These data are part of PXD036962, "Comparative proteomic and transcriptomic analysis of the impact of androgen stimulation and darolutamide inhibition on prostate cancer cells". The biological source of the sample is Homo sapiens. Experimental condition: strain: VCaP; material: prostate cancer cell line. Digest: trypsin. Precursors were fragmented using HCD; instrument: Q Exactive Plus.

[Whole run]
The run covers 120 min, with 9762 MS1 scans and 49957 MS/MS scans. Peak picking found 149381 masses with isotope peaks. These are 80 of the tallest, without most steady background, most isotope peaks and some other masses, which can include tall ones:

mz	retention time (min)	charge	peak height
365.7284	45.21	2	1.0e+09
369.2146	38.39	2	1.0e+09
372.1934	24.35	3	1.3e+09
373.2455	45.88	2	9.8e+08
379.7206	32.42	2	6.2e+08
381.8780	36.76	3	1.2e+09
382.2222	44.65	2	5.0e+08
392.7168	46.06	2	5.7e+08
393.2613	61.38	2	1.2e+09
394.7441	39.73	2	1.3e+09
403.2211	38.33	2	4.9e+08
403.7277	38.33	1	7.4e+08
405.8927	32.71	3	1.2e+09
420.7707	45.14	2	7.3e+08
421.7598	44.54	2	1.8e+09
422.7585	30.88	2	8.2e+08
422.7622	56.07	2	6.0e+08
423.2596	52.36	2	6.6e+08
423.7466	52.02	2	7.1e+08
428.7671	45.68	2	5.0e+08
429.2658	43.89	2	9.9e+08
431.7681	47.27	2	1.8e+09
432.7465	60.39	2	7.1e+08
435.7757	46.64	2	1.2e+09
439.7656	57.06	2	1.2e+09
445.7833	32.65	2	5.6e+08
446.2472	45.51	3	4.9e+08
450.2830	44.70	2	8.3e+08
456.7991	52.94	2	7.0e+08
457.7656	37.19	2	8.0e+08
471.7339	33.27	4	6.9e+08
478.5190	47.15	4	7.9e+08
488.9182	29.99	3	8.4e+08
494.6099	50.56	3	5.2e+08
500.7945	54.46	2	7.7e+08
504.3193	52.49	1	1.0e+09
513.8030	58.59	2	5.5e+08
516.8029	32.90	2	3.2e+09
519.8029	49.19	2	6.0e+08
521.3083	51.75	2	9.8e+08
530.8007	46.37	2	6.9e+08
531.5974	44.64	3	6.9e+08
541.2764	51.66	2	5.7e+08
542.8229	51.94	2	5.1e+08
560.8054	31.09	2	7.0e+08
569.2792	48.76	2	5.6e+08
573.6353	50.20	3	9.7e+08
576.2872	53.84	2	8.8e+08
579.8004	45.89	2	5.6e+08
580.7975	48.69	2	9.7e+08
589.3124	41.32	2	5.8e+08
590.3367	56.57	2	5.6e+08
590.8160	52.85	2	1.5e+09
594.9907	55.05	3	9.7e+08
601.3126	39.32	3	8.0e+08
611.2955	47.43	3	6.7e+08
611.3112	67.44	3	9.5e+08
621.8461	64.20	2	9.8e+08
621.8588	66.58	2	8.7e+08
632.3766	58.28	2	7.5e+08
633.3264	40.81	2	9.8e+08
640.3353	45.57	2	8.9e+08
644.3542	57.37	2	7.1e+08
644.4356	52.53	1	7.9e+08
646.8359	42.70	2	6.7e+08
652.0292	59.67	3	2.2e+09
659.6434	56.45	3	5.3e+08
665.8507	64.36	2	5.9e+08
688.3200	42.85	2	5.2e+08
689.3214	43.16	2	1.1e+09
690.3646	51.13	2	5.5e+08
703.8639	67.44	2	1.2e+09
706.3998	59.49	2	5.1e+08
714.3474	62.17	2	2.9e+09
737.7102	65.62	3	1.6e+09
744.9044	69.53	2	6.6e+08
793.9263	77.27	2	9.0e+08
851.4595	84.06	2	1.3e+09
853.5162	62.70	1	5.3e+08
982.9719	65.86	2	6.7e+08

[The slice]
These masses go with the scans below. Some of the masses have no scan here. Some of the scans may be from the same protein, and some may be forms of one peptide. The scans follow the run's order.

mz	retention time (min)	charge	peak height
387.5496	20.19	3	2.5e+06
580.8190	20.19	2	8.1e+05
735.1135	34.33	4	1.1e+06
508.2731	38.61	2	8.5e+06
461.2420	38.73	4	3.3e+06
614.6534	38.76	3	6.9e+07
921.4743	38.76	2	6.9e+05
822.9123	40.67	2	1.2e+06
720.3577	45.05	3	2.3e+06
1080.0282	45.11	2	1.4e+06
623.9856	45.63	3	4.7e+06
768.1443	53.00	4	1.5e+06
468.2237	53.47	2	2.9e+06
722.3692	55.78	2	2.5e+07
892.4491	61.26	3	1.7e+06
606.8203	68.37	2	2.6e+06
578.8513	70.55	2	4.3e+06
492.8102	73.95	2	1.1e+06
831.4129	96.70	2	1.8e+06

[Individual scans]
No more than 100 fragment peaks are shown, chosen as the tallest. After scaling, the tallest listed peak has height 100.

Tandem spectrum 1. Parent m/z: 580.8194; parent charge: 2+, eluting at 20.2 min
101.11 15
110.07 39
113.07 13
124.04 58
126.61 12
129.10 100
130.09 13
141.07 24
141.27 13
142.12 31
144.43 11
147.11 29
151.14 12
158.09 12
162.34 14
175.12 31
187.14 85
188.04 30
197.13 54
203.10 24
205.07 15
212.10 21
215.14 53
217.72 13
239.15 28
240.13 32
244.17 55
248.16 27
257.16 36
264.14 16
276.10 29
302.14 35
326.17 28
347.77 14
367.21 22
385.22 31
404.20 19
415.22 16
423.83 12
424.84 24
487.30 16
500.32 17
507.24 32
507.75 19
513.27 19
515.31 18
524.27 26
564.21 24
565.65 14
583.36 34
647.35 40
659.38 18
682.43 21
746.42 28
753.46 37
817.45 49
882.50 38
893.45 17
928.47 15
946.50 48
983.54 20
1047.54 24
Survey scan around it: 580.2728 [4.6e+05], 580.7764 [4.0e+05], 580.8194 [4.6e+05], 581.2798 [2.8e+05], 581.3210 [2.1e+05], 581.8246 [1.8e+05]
Best match: ITEAVM(+15.99)QKPK
Match confidence: 0.90
Next best: -
From: Ral GTPase-activating protein subunit alpha-2 (RALGAPA2, Q2PPJ7)
Matched peaks: 101.11 [imm(K)], 129.10 [y1-H2O], 130.09 [y1-NH3], 147.11 [y1], 187.14 [a2], 197.13 [b2-H2O], 215.14 [b2], 244.17 [y2], 302.14 [int TEA], 326.17 [b3-H2O], 404.20 [int M(+15.99)QK], 415.22 [b4], 500.32 [y4], 524.27 [y9++], 583.36 [y5-CH4SO], 647.35 [y5], 682.43 [y6-CH4SO], 746.42 [y6], 753.46 [y7-CH4SO], 817.45 [y7], 882.50 [y8-CH4SO], 946.50 [y8], 1047.54 [y9]

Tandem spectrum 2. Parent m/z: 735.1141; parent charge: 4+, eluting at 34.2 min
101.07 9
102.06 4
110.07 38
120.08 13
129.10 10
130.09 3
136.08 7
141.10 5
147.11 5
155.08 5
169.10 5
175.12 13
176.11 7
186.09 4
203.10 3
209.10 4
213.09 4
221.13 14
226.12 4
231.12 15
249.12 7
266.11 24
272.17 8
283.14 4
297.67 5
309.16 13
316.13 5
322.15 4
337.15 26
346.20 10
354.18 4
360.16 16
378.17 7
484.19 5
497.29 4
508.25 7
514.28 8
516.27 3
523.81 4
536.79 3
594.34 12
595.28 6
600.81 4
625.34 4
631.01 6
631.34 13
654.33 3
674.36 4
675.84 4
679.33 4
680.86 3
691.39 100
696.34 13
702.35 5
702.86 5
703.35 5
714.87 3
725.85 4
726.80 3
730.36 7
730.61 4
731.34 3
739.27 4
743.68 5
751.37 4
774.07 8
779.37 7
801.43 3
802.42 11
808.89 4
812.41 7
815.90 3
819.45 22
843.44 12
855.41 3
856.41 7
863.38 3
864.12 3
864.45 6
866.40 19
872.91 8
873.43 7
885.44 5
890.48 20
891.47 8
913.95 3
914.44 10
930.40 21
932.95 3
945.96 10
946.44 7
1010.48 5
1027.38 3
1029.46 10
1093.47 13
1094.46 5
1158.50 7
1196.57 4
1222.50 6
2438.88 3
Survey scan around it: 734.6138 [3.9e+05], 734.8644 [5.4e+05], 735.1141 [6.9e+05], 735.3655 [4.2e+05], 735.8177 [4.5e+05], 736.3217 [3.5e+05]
Best match: QGPAM(+15.99)DGTAAEPRPGAGSLQHAQPPPQPR at M+2
Match confidence: 0.95
Next best: -
From: 3-phosphoinositide-dependent protein kinase 1 (PDPK1, O15530) (or a close relative)
Matched peaks: 101.07 [a1], 102.06 [imm(E)], 110.07 [imm(H)], 141.10 [int PA-CO], 155.08 [int GP], 169.10 [int PA], 175.12 [y1], 186.09 [b2], 209.10 [int HA], 226.12 [int QP], 266.11 [b3-NH3], 272.17 [y2], 283.14 [b3], 297.67 [y5++], 316.13 [int PAM(+15.99)], 337.15 [b4-NH3], 346.20 [y6++], 354.18 [b4], 484.19 [b5-NH3], 497.29 [y4], 514.28 [y9++], 594.34 [y5], 631.01 [y18+++], 631.34 [y18+++ isotope], 674.36 [y6-NH3], 691.39 [y6], 730.36 [prec-NH3++++], 730.61 [prec-NH3++++ isotope], 774.07 [y23+++], 802.42 [y7-NH3], 812.41 [y24+++], 819.45 [y7], 890.48 [y8], 946.44 [b20-NH3++]

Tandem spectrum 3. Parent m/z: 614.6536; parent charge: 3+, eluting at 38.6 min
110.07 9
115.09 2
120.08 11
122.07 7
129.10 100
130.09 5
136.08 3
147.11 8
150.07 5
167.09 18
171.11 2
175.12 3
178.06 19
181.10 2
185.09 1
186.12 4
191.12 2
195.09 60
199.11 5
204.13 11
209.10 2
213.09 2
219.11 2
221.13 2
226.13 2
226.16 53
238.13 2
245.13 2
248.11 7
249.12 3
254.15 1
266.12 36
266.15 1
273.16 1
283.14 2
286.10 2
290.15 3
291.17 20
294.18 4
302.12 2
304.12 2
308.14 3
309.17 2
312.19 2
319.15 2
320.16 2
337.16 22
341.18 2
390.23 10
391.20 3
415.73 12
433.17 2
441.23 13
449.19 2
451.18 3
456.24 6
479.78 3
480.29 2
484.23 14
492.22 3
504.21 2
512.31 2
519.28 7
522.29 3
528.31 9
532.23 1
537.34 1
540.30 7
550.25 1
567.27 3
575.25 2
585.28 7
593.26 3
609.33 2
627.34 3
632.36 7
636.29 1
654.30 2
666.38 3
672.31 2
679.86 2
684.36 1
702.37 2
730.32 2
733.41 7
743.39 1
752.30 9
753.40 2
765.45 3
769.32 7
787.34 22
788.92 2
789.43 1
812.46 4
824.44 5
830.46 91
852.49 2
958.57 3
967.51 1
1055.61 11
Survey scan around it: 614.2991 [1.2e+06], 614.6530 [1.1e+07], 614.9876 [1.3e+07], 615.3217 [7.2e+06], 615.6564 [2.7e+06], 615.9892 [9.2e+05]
Best match: GHAAFTSDPKPTIEVSGK
Match confidence: 0.99
Next best: -
From: Glutathione reductase, mitochondrial (GSR, P00390)
Matched peaks: 110.07 [imm(H)], 120.08 [imm(F)], 129.10 [y1-H2O], 130.09 [y1-NH3], 147.11 [y1], 167.09 [a2], 171.11 [int PT-CO], 181.10 [int PT-H2O], 185.09 [int DP-CO], 186.12 [y2-H2O], 191.12 [int AF-CO], 195.09 [b2], 199.11 [int PT], 204.13 [y2], 209.10 [int HA], 213.09 [int DP], 219.11 [int AF], 221.13 [int FT-CO], 226.16 [int PK], 238.13 [a3], 248.11 [b3-H2O], 249.12 [int FT], 266.12 [b3], 273.16 [y3-H2O], 286.10 [int TSD-H2O], 290.15 [int AAF], 291.17 [y3], 294.18 [int PTI-H2O], 304.12 [int TSD], 309.17 [a4], 312.19 [int PTI], 319.15 [b4-H2O], 320.16 [int AFT], 337.16 [b4], 341.18 [int DPK], 390.23 [y4], 391.20 [int AAFT], 415.73 [y8++], 441.23 [int PTIE], 451.18 [int FTSD], 456.24 [a5], 479.78 [y9++], 484.23 [b5], 519.28 [y5], 528.31 [y10++], 537.34 [int PKPTI], 540.30 [int PTIEV], 567.27 [b6-H2O], 585.28 [b6], 627.34 [int PTIEVS], 632.36 [y6], 654.30 [b7-H2O], 666.38 [int PKPTIE], 672.31 [b7], 679.86 [y13++], 733.41 [y7], 769.32 [b8-H2O], 787.34 [b8], 788.92 [y15++], 812.46 [y8-H2O], 824.44 [y16++], 830.46 [y8], 958.57 [y9], 1055.61 [y10]

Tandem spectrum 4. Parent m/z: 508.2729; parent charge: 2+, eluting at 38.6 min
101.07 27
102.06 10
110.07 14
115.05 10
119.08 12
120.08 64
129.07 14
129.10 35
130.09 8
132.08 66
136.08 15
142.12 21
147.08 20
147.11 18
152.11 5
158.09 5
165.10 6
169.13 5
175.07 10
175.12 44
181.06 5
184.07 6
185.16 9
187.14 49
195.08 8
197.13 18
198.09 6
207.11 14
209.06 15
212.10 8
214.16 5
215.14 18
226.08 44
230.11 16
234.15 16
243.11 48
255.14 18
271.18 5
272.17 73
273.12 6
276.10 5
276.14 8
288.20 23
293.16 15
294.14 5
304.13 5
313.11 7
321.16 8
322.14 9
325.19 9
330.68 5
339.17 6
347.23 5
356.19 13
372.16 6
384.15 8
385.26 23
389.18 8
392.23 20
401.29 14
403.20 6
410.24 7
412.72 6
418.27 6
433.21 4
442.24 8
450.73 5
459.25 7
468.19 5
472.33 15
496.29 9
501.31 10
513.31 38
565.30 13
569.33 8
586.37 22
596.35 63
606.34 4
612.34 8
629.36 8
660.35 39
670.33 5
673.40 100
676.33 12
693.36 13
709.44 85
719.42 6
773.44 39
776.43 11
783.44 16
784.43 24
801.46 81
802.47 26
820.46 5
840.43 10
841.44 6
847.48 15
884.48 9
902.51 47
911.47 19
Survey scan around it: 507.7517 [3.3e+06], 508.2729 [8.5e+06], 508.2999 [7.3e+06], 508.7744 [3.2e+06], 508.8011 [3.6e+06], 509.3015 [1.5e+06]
Best match: NQLM(+15.99)QLPR
Match confidence: 0.99
Next best: -
From: E3 ubiquitin-protein ligase LRSAM1 (LRSAM1, Q6UWE0)
Matched peaks: 101.07 [imm(Q)], 158.09 [y1-NH3], 175.12 [y1], 226.08 [b2-NH3], 243.11 [b2], 255.14 [y2-NH3], 272.17 [y2], 330.68 [y5++], 339.17 [b3-NH3], 356.19 [b3], 385.26 [y3], 389.18 [int QLM(+15.99)], 496.29 [y4-NH3], 513.31 [y4], 596.35 [y5-CH4SO], 660.35 [y5], 709.44 [y6-CH4SO], 773.44 [y6]
Likely interfering peptide: ITQSNAILR [z=2] - 215.14 [b2], 288.20 [y2], 401.29 [y3], 472.33 [y4], 586.37 [y5], 673.40 [y6], 801.46 [y7], 902.51 [y8]

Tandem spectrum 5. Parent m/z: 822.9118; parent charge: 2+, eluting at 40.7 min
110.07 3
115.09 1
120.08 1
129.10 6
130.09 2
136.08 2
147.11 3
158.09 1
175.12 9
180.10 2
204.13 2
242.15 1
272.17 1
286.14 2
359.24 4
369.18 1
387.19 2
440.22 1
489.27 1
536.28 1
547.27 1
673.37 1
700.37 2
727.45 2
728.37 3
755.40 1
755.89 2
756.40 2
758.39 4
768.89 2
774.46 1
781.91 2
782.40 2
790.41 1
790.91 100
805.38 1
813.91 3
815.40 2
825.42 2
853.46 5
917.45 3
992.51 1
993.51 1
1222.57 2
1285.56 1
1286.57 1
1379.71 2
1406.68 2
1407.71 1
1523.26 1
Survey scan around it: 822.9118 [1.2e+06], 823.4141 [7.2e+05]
Best match: (+27.99)-SIGTANRPM(+15.99)GAGEALR
Match confidence: 0.40
Next best: other (0.60)
From: Interleukin enhancer-binding factor 3 (ILF3, Q12906), if the peptide is right
Matched peaks: 158.09 [y1-NH3], 175.12 [y1], 286.14 [b3], 359.24 [y3], 369.18 [b4-H2O], 387.19 [b4], 440.22 [b5-H2O], 673.37 [y7], 700.37 [a7], 728.37 [b7], 756.40 [y15-H2O++], 790.91 [prec-CH4SO++], 813.91 [prec-H2O++], 825.42 [b8], 853.46 [y9-CH4SO], 917.45 [y9], 1222.57 [b13-CH4SO], 1286.57 [b13]

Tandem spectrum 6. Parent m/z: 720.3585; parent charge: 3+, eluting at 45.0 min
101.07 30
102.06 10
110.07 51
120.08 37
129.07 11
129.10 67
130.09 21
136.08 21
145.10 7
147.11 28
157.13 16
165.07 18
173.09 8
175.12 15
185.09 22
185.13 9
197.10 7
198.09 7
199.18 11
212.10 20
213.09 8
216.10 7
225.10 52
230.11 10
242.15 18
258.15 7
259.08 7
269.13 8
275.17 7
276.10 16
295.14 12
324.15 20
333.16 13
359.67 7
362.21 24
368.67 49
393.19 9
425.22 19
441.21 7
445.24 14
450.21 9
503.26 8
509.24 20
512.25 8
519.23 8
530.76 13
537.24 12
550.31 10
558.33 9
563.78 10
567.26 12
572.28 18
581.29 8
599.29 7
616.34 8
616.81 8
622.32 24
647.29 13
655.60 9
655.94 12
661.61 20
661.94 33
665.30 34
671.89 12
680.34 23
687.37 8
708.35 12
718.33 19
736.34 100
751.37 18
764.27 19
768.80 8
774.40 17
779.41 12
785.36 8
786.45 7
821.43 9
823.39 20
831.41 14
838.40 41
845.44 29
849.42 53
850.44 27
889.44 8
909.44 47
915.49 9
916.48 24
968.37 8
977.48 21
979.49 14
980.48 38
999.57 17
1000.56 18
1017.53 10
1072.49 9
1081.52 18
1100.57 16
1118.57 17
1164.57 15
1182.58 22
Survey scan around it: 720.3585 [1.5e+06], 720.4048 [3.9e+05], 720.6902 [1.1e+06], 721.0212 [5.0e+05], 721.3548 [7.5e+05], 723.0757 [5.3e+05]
Best match: HSPAGSQALQTTAASELM(+15.99)SQK
Match confidence: 0.90
Next best: -
From: NF-X1-type zinc finger protein NFXL1 (NFXL1, Q6ZNB6)
Matched peaks: 101.07 [imm(Q)], 102.06 [imm(E)], 110.07 [imm(H)], 129.07 [int AG], 129.10 [y1-H2O], 130.09 [y1-NH3], 147.11 [y1], 157.13 [int AL-CO], 173.09 [y3-NH3++], 185.09 [int SP], 185.13 [int AL], 197.10 [a2], 198.09 [int SQ-H2O], 212.10 [int QT-H2O], 216.10 [int SQ], 225.10 [b2], 230.11 [int QT], 242.15 [int LQ], 258.15 [y2-NH3], 269.13 [b6++], 275.17 [y2], 324.15 [b7-H2O++], 333.16 [b7++], 359.67 [b8-H2O++], 362.21 [y3], 368.67 [b8++], 393.19 [b4], 425.22 [b9++], 441.21 [int PAGSQ], 445.24 [y4-CH4SO], 450.21 [b5], 509.24 [y4], 512.25 [int PAGSQA], 519.23 [b6-H2O], 530.76 [b11-H2O++], 537.24 [b6], 558.33 [y5-CH4SO], 581.29 [b12-H2O++], 616.81 [b13-H2O++], 622.32 [y5], 647.29 [b7-H2O], 665.30 [b7], 687.37 [y6-CH4SO], 708.35 [a8], 718.33 [b8-H2O], 736.34 [b8], 751.37 [y6], 774.40 [y7-CH4SO], 821.43 [a9], 831.41 [b9-H2O], 838.40 [y7], 845.44 [y8-CH4SO], 849.42 [b9], 909.44 [y8], 916.48 [y9-CH4SO], 977.48 [b10], 980.48 [y9], 1017.53 [y10-CH4SO], 1081.52 [y10], 1118.57 [y11-CH4SO], 1164.57 [y11-H2O], 1182.58 [y11]

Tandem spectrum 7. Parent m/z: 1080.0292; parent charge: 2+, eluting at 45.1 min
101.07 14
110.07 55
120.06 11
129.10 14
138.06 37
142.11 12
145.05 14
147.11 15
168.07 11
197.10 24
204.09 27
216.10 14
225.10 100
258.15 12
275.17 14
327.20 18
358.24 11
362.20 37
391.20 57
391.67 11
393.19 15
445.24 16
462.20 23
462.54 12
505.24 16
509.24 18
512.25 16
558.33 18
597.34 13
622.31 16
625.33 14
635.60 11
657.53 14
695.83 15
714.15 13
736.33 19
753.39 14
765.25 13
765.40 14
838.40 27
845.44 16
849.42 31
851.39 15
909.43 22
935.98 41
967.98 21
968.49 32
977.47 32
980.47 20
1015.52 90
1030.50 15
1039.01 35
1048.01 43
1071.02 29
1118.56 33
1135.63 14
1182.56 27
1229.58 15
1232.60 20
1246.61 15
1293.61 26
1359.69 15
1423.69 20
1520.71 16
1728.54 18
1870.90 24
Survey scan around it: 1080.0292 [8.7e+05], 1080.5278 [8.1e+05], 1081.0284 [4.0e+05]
Same neutral mass as scan 6, in a different charge state and at about the same time. Shared peaks include that scan's y2, y3, y4, y5, y7, y8, y9 and y11.
Best match: HSPAGSQALQTTAASELM(+15.99)SQK
Match confidence: 0.99
Next best: -
From: NF-X1-type zinc finger protein NFXL1 (NFXL1, Q6ZNB6)
Matched peaks: 101.07 [imm(Q)], 110.07 [imm(H)], 129.10 [y1-H2O], 147.11 [y1], 197.10 [a2], 216.10 [int SQ], 225.10 [b2], 258.15 [y2-NH3], 275.17 [y2], 362.20 [y3], 393.19 [b4], 509.24 [y4], 512.25 [int PAGSQA], 558.33 [y5-CH4SO], 622.31 [y5], 695.83 [b15-H2O++], 736.33 [b8], 838.40 [y7], 849.42 [b9], 909.43 [y8], 935.98 [y19-CH4SO++], 967.98 [y19++], 968.49 [y19++ isotope], 977.47 [b10], 980.47 [y9], 1071.02 [prec-H2O++], 1182.56 [y11], 1232.60 [b13-H2O], 1293.61 [y12-NH3], 1423.69 [y13], 1520.71 [b16-NH3]

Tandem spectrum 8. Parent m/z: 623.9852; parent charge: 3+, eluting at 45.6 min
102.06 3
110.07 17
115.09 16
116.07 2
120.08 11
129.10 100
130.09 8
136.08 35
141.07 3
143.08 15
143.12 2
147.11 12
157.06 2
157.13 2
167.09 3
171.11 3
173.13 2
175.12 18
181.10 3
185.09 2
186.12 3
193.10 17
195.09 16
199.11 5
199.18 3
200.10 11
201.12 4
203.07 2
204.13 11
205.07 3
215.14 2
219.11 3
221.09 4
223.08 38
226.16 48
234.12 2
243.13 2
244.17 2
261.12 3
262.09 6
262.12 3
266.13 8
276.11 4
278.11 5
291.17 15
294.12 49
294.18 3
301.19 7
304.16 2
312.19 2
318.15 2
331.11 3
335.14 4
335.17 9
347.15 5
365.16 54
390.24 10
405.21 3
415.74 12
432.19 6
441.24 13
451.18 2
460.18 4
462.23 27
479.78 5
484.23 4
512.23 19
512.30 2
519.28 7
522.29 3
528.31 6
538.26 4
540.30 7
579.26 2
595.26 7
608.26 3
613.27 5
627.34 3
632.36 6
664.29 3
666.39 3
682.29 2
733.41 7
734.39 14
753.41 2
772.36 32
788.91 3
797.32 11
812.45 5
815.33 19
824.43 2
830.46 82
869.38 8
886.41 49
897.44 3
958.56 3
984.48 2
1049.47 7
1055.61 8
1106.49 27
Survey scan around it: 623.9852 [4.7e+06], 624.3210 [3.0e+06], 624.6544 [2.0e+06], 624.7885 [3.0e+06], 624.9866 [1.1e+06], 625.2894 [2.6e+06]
Compared with scan 3, the neutral mass is about 27.99 Da heavier. Recurring here: that scan's y8, y8++, y9, y9++, y10, y10++, y15++ and y16++. Shifted by that mass: scan 3's b2 to 223.08, b3 to 294.12, b4 to 365.16, b5 to 512.23, b6 to 613.27.
Best match: (+27.99)-GHAAFTSDPKPTIEVSGK
Match confidence: 0.85
Next best: other (0.15)
From: Glutathione reductase, mitochondrial (GSR, P00390)
Matched peaks: 102.06 [imm(E)], 110.07 [imm(H)], 115.09 [int AA-CO], 120.08 [imm(F)], 129.10 [y1-H2O], 130.09 [y1-NH3], 143.08 [int AA], 147.11 [y1], 171.11 [int PT-CO], 181.10 [int PT-H2O], 186.12 [y2-H2O], 195.09 [a2], 199.11 [int PT], 203.07 [int SD], 204.13 [y2], 205.07 [b2-H2O], 215.14 [int TI], 219.11 [int AF], 223.08 [b2], 226.16 [int PK], 243.13 [int IE], 266.13 [a3], 276.11 [b3-H2O], 291.17 [y3], 294.12 [b3], 294.18 [int PTI-H2O], 312.19 [int PTI], 347.15 [b4-H2O], 365.16 [b4], 390.24 [y4], 415.74 [y8++], 441.24 [int PTIE], 451.18 [int FTSD], 479.78 [y9++], 484.23 [a5], 512.23 [b5], 519.28 [y5], 528.31 [y10++], 540.30 [int PTIEV], 595.26 [b6-H2O], 613.27 [b6], 627.34 [int PTIEVS], 632.36 [y6], 666.39 [int PKPTIE], 682.29 [b7-H2O], 733.41 [y7], 788.91 [y15++], 797.32 [b8-H2O], 812.45 [y8-H2O], 815.33 [b8], 824.43 [y16++], 830.46 [y8], 958.56 [y9], 1055.61 [y10]

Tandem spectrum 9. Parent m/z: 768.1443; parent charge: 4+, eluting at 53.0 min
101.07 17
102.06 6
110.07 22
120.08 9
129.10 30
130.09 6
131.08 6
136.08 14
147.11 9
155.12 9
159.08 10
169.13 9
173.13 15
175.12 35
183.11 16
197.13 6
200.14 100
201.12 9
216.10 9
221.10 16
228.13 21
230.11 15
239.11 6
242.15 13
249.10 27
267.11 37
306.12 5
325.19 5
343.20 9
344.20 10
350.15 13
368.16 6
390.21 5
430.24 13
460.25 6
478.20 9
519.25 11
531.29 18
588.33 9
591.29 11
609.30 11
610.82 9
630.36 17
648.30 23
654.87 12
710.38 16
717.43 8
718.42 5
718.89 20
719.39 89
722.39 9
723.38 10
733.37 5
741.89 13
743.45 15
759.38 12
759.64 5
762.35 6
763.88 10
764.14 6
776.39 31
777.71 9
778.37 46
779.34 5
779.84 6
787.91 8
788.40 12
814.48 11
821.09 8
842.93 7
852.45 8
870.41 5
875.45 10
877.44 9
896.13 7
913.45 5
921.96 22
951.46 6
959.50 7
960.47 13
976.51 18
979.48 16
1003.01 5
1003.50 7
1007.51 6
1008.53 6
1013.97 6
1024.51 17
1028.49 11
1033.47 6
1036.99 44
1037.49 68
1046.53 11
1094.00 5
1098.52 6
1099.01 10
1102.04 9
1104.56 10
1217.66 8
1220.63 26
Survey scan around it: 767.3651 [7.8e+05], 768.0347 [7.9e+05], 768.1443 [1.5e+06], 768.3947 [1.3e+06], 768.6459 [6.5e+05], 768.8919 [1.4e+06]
Best match: EHTQLLQQSSSQKDEILQTVKEEQSR
Match confidence: 0.99
Next best: -
From: E3 ubiquitin-protein ligase LRSAM1 (LRSAM1, Q6UWE0)
Matched peaks: 101.07 [imm(Q)], 102.06 [a1], 110.07 [imm(H)], 175.12 [y1], 239.11 [a2], 249.10 [b2-H2O], 267.11 [b2], 325.19 [int TQL-H2O], 343.20 [int TQL], 350.15 [b3-H2O], 368.16 [b3], 390.21 [y3], 478.20 [b4-H2O], 519.25 [y4], 591.29 [b5-H2O], 609.30 [b5], 648.30 [y5], 722.39 [b6], 763.88 [prec-NH3++++], 764.14 [prec-NH3++++ isotope], 776.39 [y6], 787.91 [y13++], 788.40 [y13++ isotope], 821.09 [y21+++], 870.41 [b15++], 875.45 [y7], 959.50 [y16++], 976.51 [y8], 1003.01 [y17++], 1003.50 [y17++ isotope], 1046.53 [y18++], 1102.04 [y19-NH3++], 1104.56 [y9], 1217.66 [y10]
Likely interfering peptide: SAGTPVFVPEQGGYK [z=2] - 147.11 [y1], 159.08 [b2], 216.10 [b3], 778.37 [y7], 877.44 [y8], 1024.51 [y9], 1220.63 [y11]

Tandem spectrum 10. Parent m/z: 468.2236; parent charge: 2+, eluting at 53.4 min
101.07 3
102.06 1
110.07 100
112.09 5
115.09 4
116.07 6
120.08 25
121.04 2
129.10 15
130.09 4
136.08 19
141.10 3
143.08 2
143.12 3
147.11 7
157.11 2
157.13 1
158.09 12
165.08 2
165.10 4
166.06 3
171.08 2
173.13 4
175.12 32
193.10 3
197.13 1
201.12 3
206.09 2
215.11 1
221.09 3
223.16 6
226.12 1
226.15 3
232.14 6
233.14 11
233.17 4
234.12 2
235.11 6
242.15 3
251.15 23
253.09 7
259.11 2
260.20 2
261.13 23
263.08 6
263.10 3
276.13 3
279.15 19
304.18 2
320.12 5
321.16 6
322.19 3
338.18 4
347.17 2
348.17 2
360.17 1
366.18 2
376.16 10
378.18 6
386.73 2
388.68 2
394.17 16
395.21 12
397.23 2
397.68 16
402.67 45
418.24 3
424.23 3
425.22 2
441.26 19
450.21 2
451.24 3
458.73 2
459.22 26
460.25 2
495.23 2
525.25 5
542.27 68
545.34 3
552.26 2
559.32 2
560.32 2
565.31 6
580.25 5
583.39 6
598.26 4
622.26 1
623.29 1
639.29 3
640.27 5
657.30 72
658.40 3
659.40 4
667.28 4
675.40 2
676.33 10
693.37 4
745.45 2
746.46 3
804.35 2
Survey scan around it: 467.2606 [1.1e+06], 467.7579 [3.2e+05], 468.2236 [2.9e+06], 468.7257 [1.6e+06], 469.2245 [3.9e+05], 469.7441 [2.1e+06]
Best match: (+27.99)-LHDFGYR
Match confidence: 0.90
Next best: -
From: Nicotinamide phosphoribosyltransferase (NAMPT, P43490)
Matched peaks: 110.07 [imm(H)], 112.09 [imm(R-NH3)], 120.08 [imm(F)], 136.08 [imm(Y)], 157.11 [y1-H2O], 158.09 [y1-NH3], 175.12 [y1], 193.10 [int GY-CO], 221.09 [int GY], 235.11 [int DF-CO], 251.15 [a2], 253.09 [int HD], 261.13 [b2-H2O], 263.10 [int DF], 279.15 [b2], 320.12 [int DFG], 321.16 [y2-NH3], 338.18 [y2], 366.18 [a3], 376.16 [b3-H2O], 378.18 [y3-NH3], 388.68 [y6-H2O++], 394.17 [b3], 395.21 [y3], 397.68 [y6++], 459.22 [prec-H2O++], 525.25 [y4-NH3], 542.27 [y4], 580.25 [b5-H2O], 598.26 [b5], 639.29 [y5-H2O], 640.27 [y5-NH3], 657.30 [y5]

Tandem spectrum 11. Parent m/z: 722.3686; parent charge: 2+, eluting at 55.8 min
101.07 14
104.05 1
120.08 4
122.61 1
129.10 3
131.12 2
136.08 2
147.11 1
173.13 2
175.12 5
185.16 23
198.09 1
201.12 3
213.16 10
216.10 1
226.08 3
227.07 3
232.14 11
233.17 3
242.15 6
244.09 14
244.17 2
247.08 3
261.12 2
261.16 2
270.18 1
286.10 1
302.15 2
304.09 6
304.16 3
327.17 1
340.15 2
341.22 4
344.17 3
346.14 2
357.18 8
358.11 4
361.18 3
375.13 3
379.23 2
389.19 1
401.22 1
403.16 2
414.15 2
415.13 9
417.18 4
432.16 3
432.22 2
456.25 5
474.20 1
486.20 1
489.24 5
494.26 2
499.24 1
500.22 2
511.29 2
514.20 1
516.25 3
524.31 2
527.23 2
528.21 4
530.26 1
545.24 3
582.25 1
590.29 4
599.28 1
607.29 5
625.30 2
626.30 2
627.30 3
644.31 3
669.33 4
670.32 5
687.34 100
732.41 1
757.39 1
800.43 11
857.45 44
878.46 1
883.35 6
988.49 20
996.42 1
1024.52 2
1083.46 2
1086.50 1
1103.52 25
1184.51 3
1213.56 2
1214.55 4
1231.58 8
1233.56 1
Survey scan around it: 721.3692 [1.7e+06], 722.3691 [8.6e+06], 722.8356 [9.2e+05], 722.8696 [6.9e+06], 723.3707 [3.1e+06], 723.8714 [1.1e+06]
Best match: VLQDMGLPTGAEGR
Match confidence: 0.99
Next best: -
From: Interleukin enhancer-binding factor 3 (ILF3, Q12906)
Matched peaks: 101.07 [imm(Q)], 104.05 [imm(M)], 175.12 [y1], 185.16 [a2], 213.16 [b2], 216.10 [int QD-CO], 232.14 [y2], 242.15 [int LQ], 244.09 [int QD], 247.08 [int DM], 302.15 [int MGL], 304.09 [int DMG], 327.17 [int PTGA], 341.22 [b3], 344.17 [y7++], 357.18 [int LQD], 361.18 [y3], 375.13 [int QDM], 417.18 [int DMGL], 432.16 [int QDMG], 432.22 [y4], 489.24 [y5], 590.29 [y6], 607.29 [y12-H2O++], 644.31 [b6], 669.33 [y7-H2O], 670.32 [y7-NH3], 687.34 [y7], 757.39 [b7], 800.43 [y8], 857.45 [y9], 988.49 [y10], 1103.52 [y11], 1213.56 [y12-H2O], 1214.55 [y12-NH3], 1231.58 [y12]
Likely interfering peptide: IFTSIGEDYDER [z=2] - 261.16 [b2], 304.16 [y2], 582.25 [y4], 883.35 [y7], 996.42 [y8], 1083.46 [y9], 1184.51 [y10]

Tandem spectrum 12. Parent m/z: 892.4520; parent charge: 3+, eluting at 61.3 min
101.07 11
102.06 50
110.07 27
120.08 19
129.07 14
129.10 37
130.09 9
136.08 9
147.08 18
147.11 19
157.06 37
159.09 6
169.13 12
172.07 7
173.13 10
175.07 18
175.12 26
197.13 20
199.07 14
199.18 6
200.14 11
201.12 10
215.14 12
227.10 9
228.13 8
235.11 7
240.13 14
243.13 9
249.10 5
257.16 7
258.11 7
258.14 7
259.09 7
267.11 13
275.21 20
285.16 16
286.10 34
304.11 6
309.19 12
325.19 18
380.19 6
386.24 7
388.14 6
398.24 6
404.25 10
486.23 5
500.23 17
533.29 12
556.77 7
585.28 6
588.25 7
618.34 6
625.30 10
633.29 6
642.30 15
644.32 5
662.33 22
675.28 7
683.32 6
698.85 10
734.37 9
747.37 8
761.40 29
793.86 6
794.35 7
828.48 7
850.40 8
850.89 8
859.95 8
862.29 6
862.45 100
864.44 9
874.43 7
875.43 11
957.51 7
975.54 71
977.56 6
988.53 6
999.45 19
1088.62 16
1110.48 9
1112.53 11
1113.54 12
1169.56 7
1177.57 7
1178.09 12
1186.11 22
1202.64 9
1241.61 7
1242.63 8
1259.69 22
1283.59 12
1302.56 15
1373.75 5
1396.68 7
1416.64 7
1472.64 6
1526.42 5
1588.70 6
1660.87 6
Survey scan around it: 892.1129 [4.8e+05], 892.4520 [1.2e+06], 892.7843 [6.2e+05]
Best match: SSEPVQYHSSAELGNLLTVEEEKK at M+1
Match confidence: 0.99
Next best: -
From: Ral GTPase-activating protein subunit alpha-2 (RALGAPA2, Q2PPJ7)
Matched peaks: 101.07 [imm(Q)], 102.06 [imm(E)], 110.07 [imm(H)], 129.10 [y1-H2O], 130.09 [y1-NH3], 136.08 [imm(Y)], 147.08 [a2], 147.11 [y1], 157.06 [b2-H2O], 169.13 [int PV-CO], 172.07 [int GN], 173.13 [int TV-CO], 175.07 [b2], 197.13 [int PV], 200.14 [int VQ-CO], 201.12 [int TV], 215.14 [int LT], 227.10 [int EP], 228.13 [int VQ], 243.13 [int EL], 258.14 [y4-H2O++], 259.09 [int EE], 275.21 [y2], 285.16 [int LGN], 286.10 [b3-H2O], 304.11 [b3], 325.19 [int PVQ], 386.24 [y3-H2O], 388.14 [int EEE], 398.24 [int LGNL], 404.25 [y3], 500.23 [b5], 533.29 [y4], 644.32 [y5-H2O], 662.33 [y5], 761.40 [y6], 793.86 [b15++], 794.35 [b15++ isotope], 850.40 [b16++], 862.45 [y7], 975.54 [y8], 1088.62 [y9], 1186.11 [y21++], 1241.61 [y22-H2O++], 1259.69 [y11], 1302.56 [b12]

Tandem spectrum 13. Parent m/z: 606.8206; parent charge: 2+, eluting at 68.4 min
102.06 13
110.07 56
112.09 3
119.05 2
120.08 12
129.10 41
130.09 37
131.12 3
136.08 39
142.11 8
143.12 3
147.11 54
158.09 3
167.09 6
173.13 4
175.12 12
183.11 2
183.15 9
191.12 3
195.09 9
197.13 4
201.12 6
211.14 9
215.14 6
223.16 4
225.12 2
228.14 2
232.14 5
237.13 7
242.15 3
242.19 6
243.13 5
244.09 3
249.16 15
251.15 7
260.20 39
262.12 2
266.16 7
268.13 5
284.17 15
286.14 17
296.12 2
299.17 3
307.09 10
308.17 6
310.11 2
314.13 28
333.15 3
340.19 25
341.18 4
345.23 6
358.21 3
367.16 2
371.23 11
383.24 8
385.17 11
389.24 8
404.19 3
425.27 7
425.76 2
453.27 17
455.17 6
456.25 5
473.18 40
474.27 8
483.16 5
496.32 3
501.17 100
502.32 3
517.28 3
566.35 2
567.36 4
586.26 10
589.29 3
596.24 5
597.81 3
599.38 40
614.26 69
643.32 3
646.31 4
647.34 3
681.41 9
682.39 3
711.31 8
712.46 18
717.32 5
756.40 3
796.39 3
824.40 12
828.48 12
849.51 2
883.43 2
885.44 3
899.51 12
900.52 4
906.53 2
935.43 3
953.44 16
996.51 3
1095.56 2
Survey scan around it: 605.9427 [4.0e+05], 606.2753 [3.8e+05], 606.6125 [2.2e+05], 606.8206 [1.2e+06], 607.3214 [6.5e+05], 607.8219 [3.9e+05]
Best match: (+27.99)-YDGHLPIEIK
Match confidence: 0.90
Next best: -
From: Nicotinamide phosphoribosyltransferase (NAMPT, P43490)
Matched peaks: 102.06 [imm(E)], 110.07 [imm(H)], 129.10 [y1-H2O], 130.09 [y1-NH3], 136.08 [imm(Y)], 147.11 [y1], 167.09 [int GH-CO], 183.15 [int LP-CO], 195.09 [int GH], 211.14 [int LP], 215.14 [int IE-CO], 223.16 [int HL-CO], 225.12 [int IE-H2O], 242.19 [y2-H2O], 243.13 [int IE], 251.15 [int HL], 260.20 [y2], 307.09 [b2], 308.17 [int GHL], 310.11 [int DGH], 340.19 [int PIE], 371.23 [y3-H2O], 389.24 [y3], 453.27 [int LPIE], 473.18 [a4], 483.16 [b4-H2O], 501.17 [b4], 502.32 [y4], 586.26 [a5], 596.24 [b5-H2O], 597.81 [prec-H2O++], 599.38 [y5], 614.26 [b5], 711.31 [b6], 712.46 [y6], 824.40 [b7], 849.51 [y7], 906.53 [y8], 935.43 [b8-H2O], 953.44 [b8]

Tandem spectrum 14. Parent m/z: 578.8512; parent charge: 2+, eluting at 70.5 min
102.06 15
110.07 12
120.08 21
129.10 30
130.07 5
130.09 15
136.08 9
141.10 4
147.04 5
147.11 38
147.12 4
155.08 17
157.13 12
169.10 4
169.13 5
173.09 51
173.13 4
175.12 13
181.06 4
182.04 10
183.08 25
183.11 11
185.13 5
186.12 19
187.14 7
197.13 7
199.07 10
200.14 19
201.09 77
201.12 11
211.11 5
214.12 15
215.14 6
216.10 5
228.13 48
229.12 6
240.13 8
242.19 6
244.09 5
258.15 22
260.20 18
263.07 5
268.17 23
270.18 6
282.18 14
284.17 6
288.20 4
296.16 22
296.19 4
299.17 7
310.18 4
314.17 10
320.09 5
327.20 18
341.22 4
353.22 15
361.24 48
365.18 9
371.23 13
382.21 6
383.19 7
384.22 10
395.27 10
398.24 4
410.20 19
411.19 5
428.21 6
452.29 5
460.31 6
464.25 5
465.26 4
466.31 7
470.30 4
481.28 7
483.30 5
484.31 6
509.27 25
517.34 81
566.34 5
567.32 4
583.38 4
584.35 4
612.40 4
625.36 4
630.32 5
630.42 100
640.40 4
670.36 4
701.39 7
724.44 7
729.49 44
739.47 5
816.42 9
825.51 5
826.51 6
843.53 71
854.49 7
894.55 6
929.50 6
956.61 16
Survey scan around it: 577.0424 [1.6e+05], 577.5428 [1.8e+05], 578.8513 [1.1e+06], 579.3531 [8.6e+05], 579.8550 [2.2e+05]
Best match: EAINVIGVTLK
Match confidence: 0.99
Next best: -
From: Ral GTPase-activating protein subunit alpha-2 (RALGAPA2, Q2PPJ7)
Matched peaks: 102.06 [a1], 129.10 [y1-H2O], 130.09 [y1-NH3], 147.11 [y1], 157.13 [int AI-CO], 173.09 [a2], 173.13 [int VT-CO], 183.08 [b2-H2O], 183.11 [int VT-H2O], 185.13 [int AI], 186.12 [int NV-CO], 187.14 [int TL-CO], 197.13 [int TL-H2O], 200.14 [int IN-CO], 201.09 [b2], 201.12 [int VT], 214.12 [int NV], 215.14 [int TL], 228.13 [int IN], 240.13 [int GVT-H2O], 242.19 [y2-H2O], 258.15 [int GVT], 260.20 [y2], 270.18 [int VIG], 296.16 [b3-H2O], 299.17 [int AIN], 314.17 [b3], 327.20 [int INV], 361.24 [y3], 371.23 [int IGVT], 384.22 [int NVIG], 398.24 [int AINV], 410.20 [b4-H2O], 411.19 [b4-NH3], 428.21 [b4], 460.31 [y4], 470.30 [y9-NH3++], 509.27 [b5-H2O], 517.34 [y5], 612.40 [y6-H2O], 630.42 [y6], 729.49 [y7], 826.51 [y8-NH3], 843.53 [y8], 956.61 [y9]

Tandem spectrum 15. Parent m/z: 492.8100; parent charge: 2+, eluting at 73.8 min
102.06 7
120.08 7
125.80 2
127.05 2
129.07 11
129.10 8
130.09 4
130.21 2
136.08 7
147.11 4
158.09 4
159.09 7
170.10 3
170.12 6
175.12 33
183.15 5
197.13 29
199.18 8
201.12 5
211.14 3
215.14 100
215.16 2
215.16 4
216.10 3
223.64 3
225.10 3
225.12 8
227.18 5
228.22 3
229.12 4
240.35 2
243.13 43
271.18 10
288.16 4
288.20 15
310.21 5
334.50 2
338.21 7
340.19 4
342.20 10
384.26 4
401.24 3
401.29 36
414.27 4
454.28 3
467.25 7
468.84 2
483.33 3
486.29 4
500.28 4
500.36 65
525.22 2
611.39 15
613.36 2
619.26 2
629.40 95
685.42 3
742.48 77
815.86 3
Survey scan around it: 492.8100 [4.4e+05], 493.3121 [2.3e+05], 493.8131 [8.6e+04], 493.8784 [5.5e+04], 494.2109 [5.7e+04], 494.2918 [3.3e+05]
Best match: EIIEVILR
Match confidence: 0.99
Next best: -
From: Ral GTPase-activating protein subunit alpha-2 (RALGAPA2, Q2PPJ7)
Matched peaks: 102.06 [a1], 158.09 [y1-NH3], 175.12 [y1], 199.18 [int II-CO], 201.12 [int EV-CO], 215.14 [a2], 225.12 [b2-H2O], 227.18 [int II], 229.12 [int EV], 243.13 [b2], 271.18 [y2-NH3], 288.20 [y2], 338.21 [b3-H2O], 342.20 [int IEV], 384.26 [y3-NH3], 401.29 [y3], 467.25 [b4-H2O], 483.33 [y4-NH3], 500.36 [y4], 611.39 [y5-H2O], 629.40 [y5], 742.48 [y6]

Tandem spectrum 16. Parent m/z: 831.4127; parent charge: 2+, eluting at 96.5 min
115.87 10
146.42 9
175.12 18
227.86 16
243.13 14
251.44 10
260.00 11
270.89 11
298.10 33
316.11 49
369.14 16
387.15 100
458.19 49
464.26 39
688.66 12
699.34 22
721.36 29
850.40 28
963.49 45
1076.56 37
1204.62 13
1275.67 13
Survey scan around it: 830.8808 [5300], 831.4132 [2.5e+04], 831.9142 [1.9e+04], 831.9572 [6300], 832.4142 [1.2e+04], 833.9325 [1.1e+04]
Best match: (+42.01)-GSEAAQLLEAADFAAR
Match confidence: 0.99
Next best: -
From: Guanosine-3',5'-bis(diphosphate) 3'-pyrophosphohydrolase MESH1 (HDDC3, Q8N4P3)
Matched peaks: 175.12 [y1], 243.13 [int LE], 298.10 [b3-H2O], 316.11 [b3], 369.14 [b4-H2O], 387.15 [b4], 458.19 [b5], 464.26 [y4], 699.34 [b7], 721.36 [y7], 850.40 [y8], 963.49 [y9], 1076.56 [y10], 1204.62 [y11], 1275.67 [y12]

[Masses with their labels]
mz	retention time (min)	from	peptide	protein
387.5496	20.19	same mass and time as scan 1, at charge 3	ITEAVM(+15.99)QKPK	RALGAPA2
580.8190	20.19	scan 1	ITEAVM(+15.99)QKPK	RALGAPA2
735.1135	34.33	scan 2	QGPAM(+15.99)DGTAAEPRPGAGSLQHAQPPPQPR at M+2	PDPK1 (or a close relative)
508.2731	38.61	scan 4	NQLM(+15.99)QLPR	LRSAM1
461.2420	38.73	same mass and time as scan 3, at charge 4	GHAAFTSDPKPTIEVSGK	GSR
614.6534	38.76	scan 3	GHAAFTSDPKPTIEVSGK	GSR
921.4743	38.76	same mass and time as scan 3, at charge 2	GHAAFTSDPKPTIEVSGK	GSR
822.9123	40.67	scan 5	(+27.99)-SIGTANRPM(+15.99)GAGEALR (only a guess)	ILF3, if the peptide is right
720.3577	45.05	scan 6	HSPAGSQALQTTAASELM(+15.99)SQK	NFXL1
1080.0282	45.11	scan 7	HSPAGSQALQTTAASELM(+15.99)SQK	NFXL1
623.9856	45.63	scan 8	(+27.99)-GHAAFTSDPKPTIEVSGK	GSR
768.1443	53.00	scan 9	EHTQLLQQSSSQKDEILQTVKEEQSR	LRSAM1
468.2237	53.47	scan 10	(+27.99)-LHDFGYR	NAMPT
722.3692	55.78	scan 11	VLQDMGLPTGAEGR	ILF3
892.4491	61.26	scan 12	SSEPVQYHSSAELGNLLTVEEEKK at M+1	RALGAPA2
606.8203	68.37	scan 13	(+27.99)-YDGHLPIEIK	NAMPT
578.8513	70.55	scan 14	EAINVIGVTLK	RALGAPA2
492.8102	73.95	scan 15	EIIEVILR	RALGAPA2
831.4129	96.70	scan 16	(+42.01)-GSEAAQLLEAADFAAR	HDDC3

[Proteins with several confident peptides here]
- Scans 1, 12, 14 and 15: 4 peptides of Ral GTPase-activating protein subunit alpha-2 (RALGAPA2, Q2PPJ7). These scans cover residues 573-582, 1184-1194, 1341-1364 and 1559-1566 of its 1873 residues.
- Scans 4 and 9: 2 peptides of E3 ubiquitin-protein ligase LRSAM1 (LRSAM1, Q6UWE0). These scans cover residues 114-121 and 280-305 of its 723 residues.
- Scans 10 and 13: 2 peptides of Nicotinamide phosphoribosyltransferase (NAMPT, P43490). These scans cover residues 108-117 and 190-196 of its 491 residues.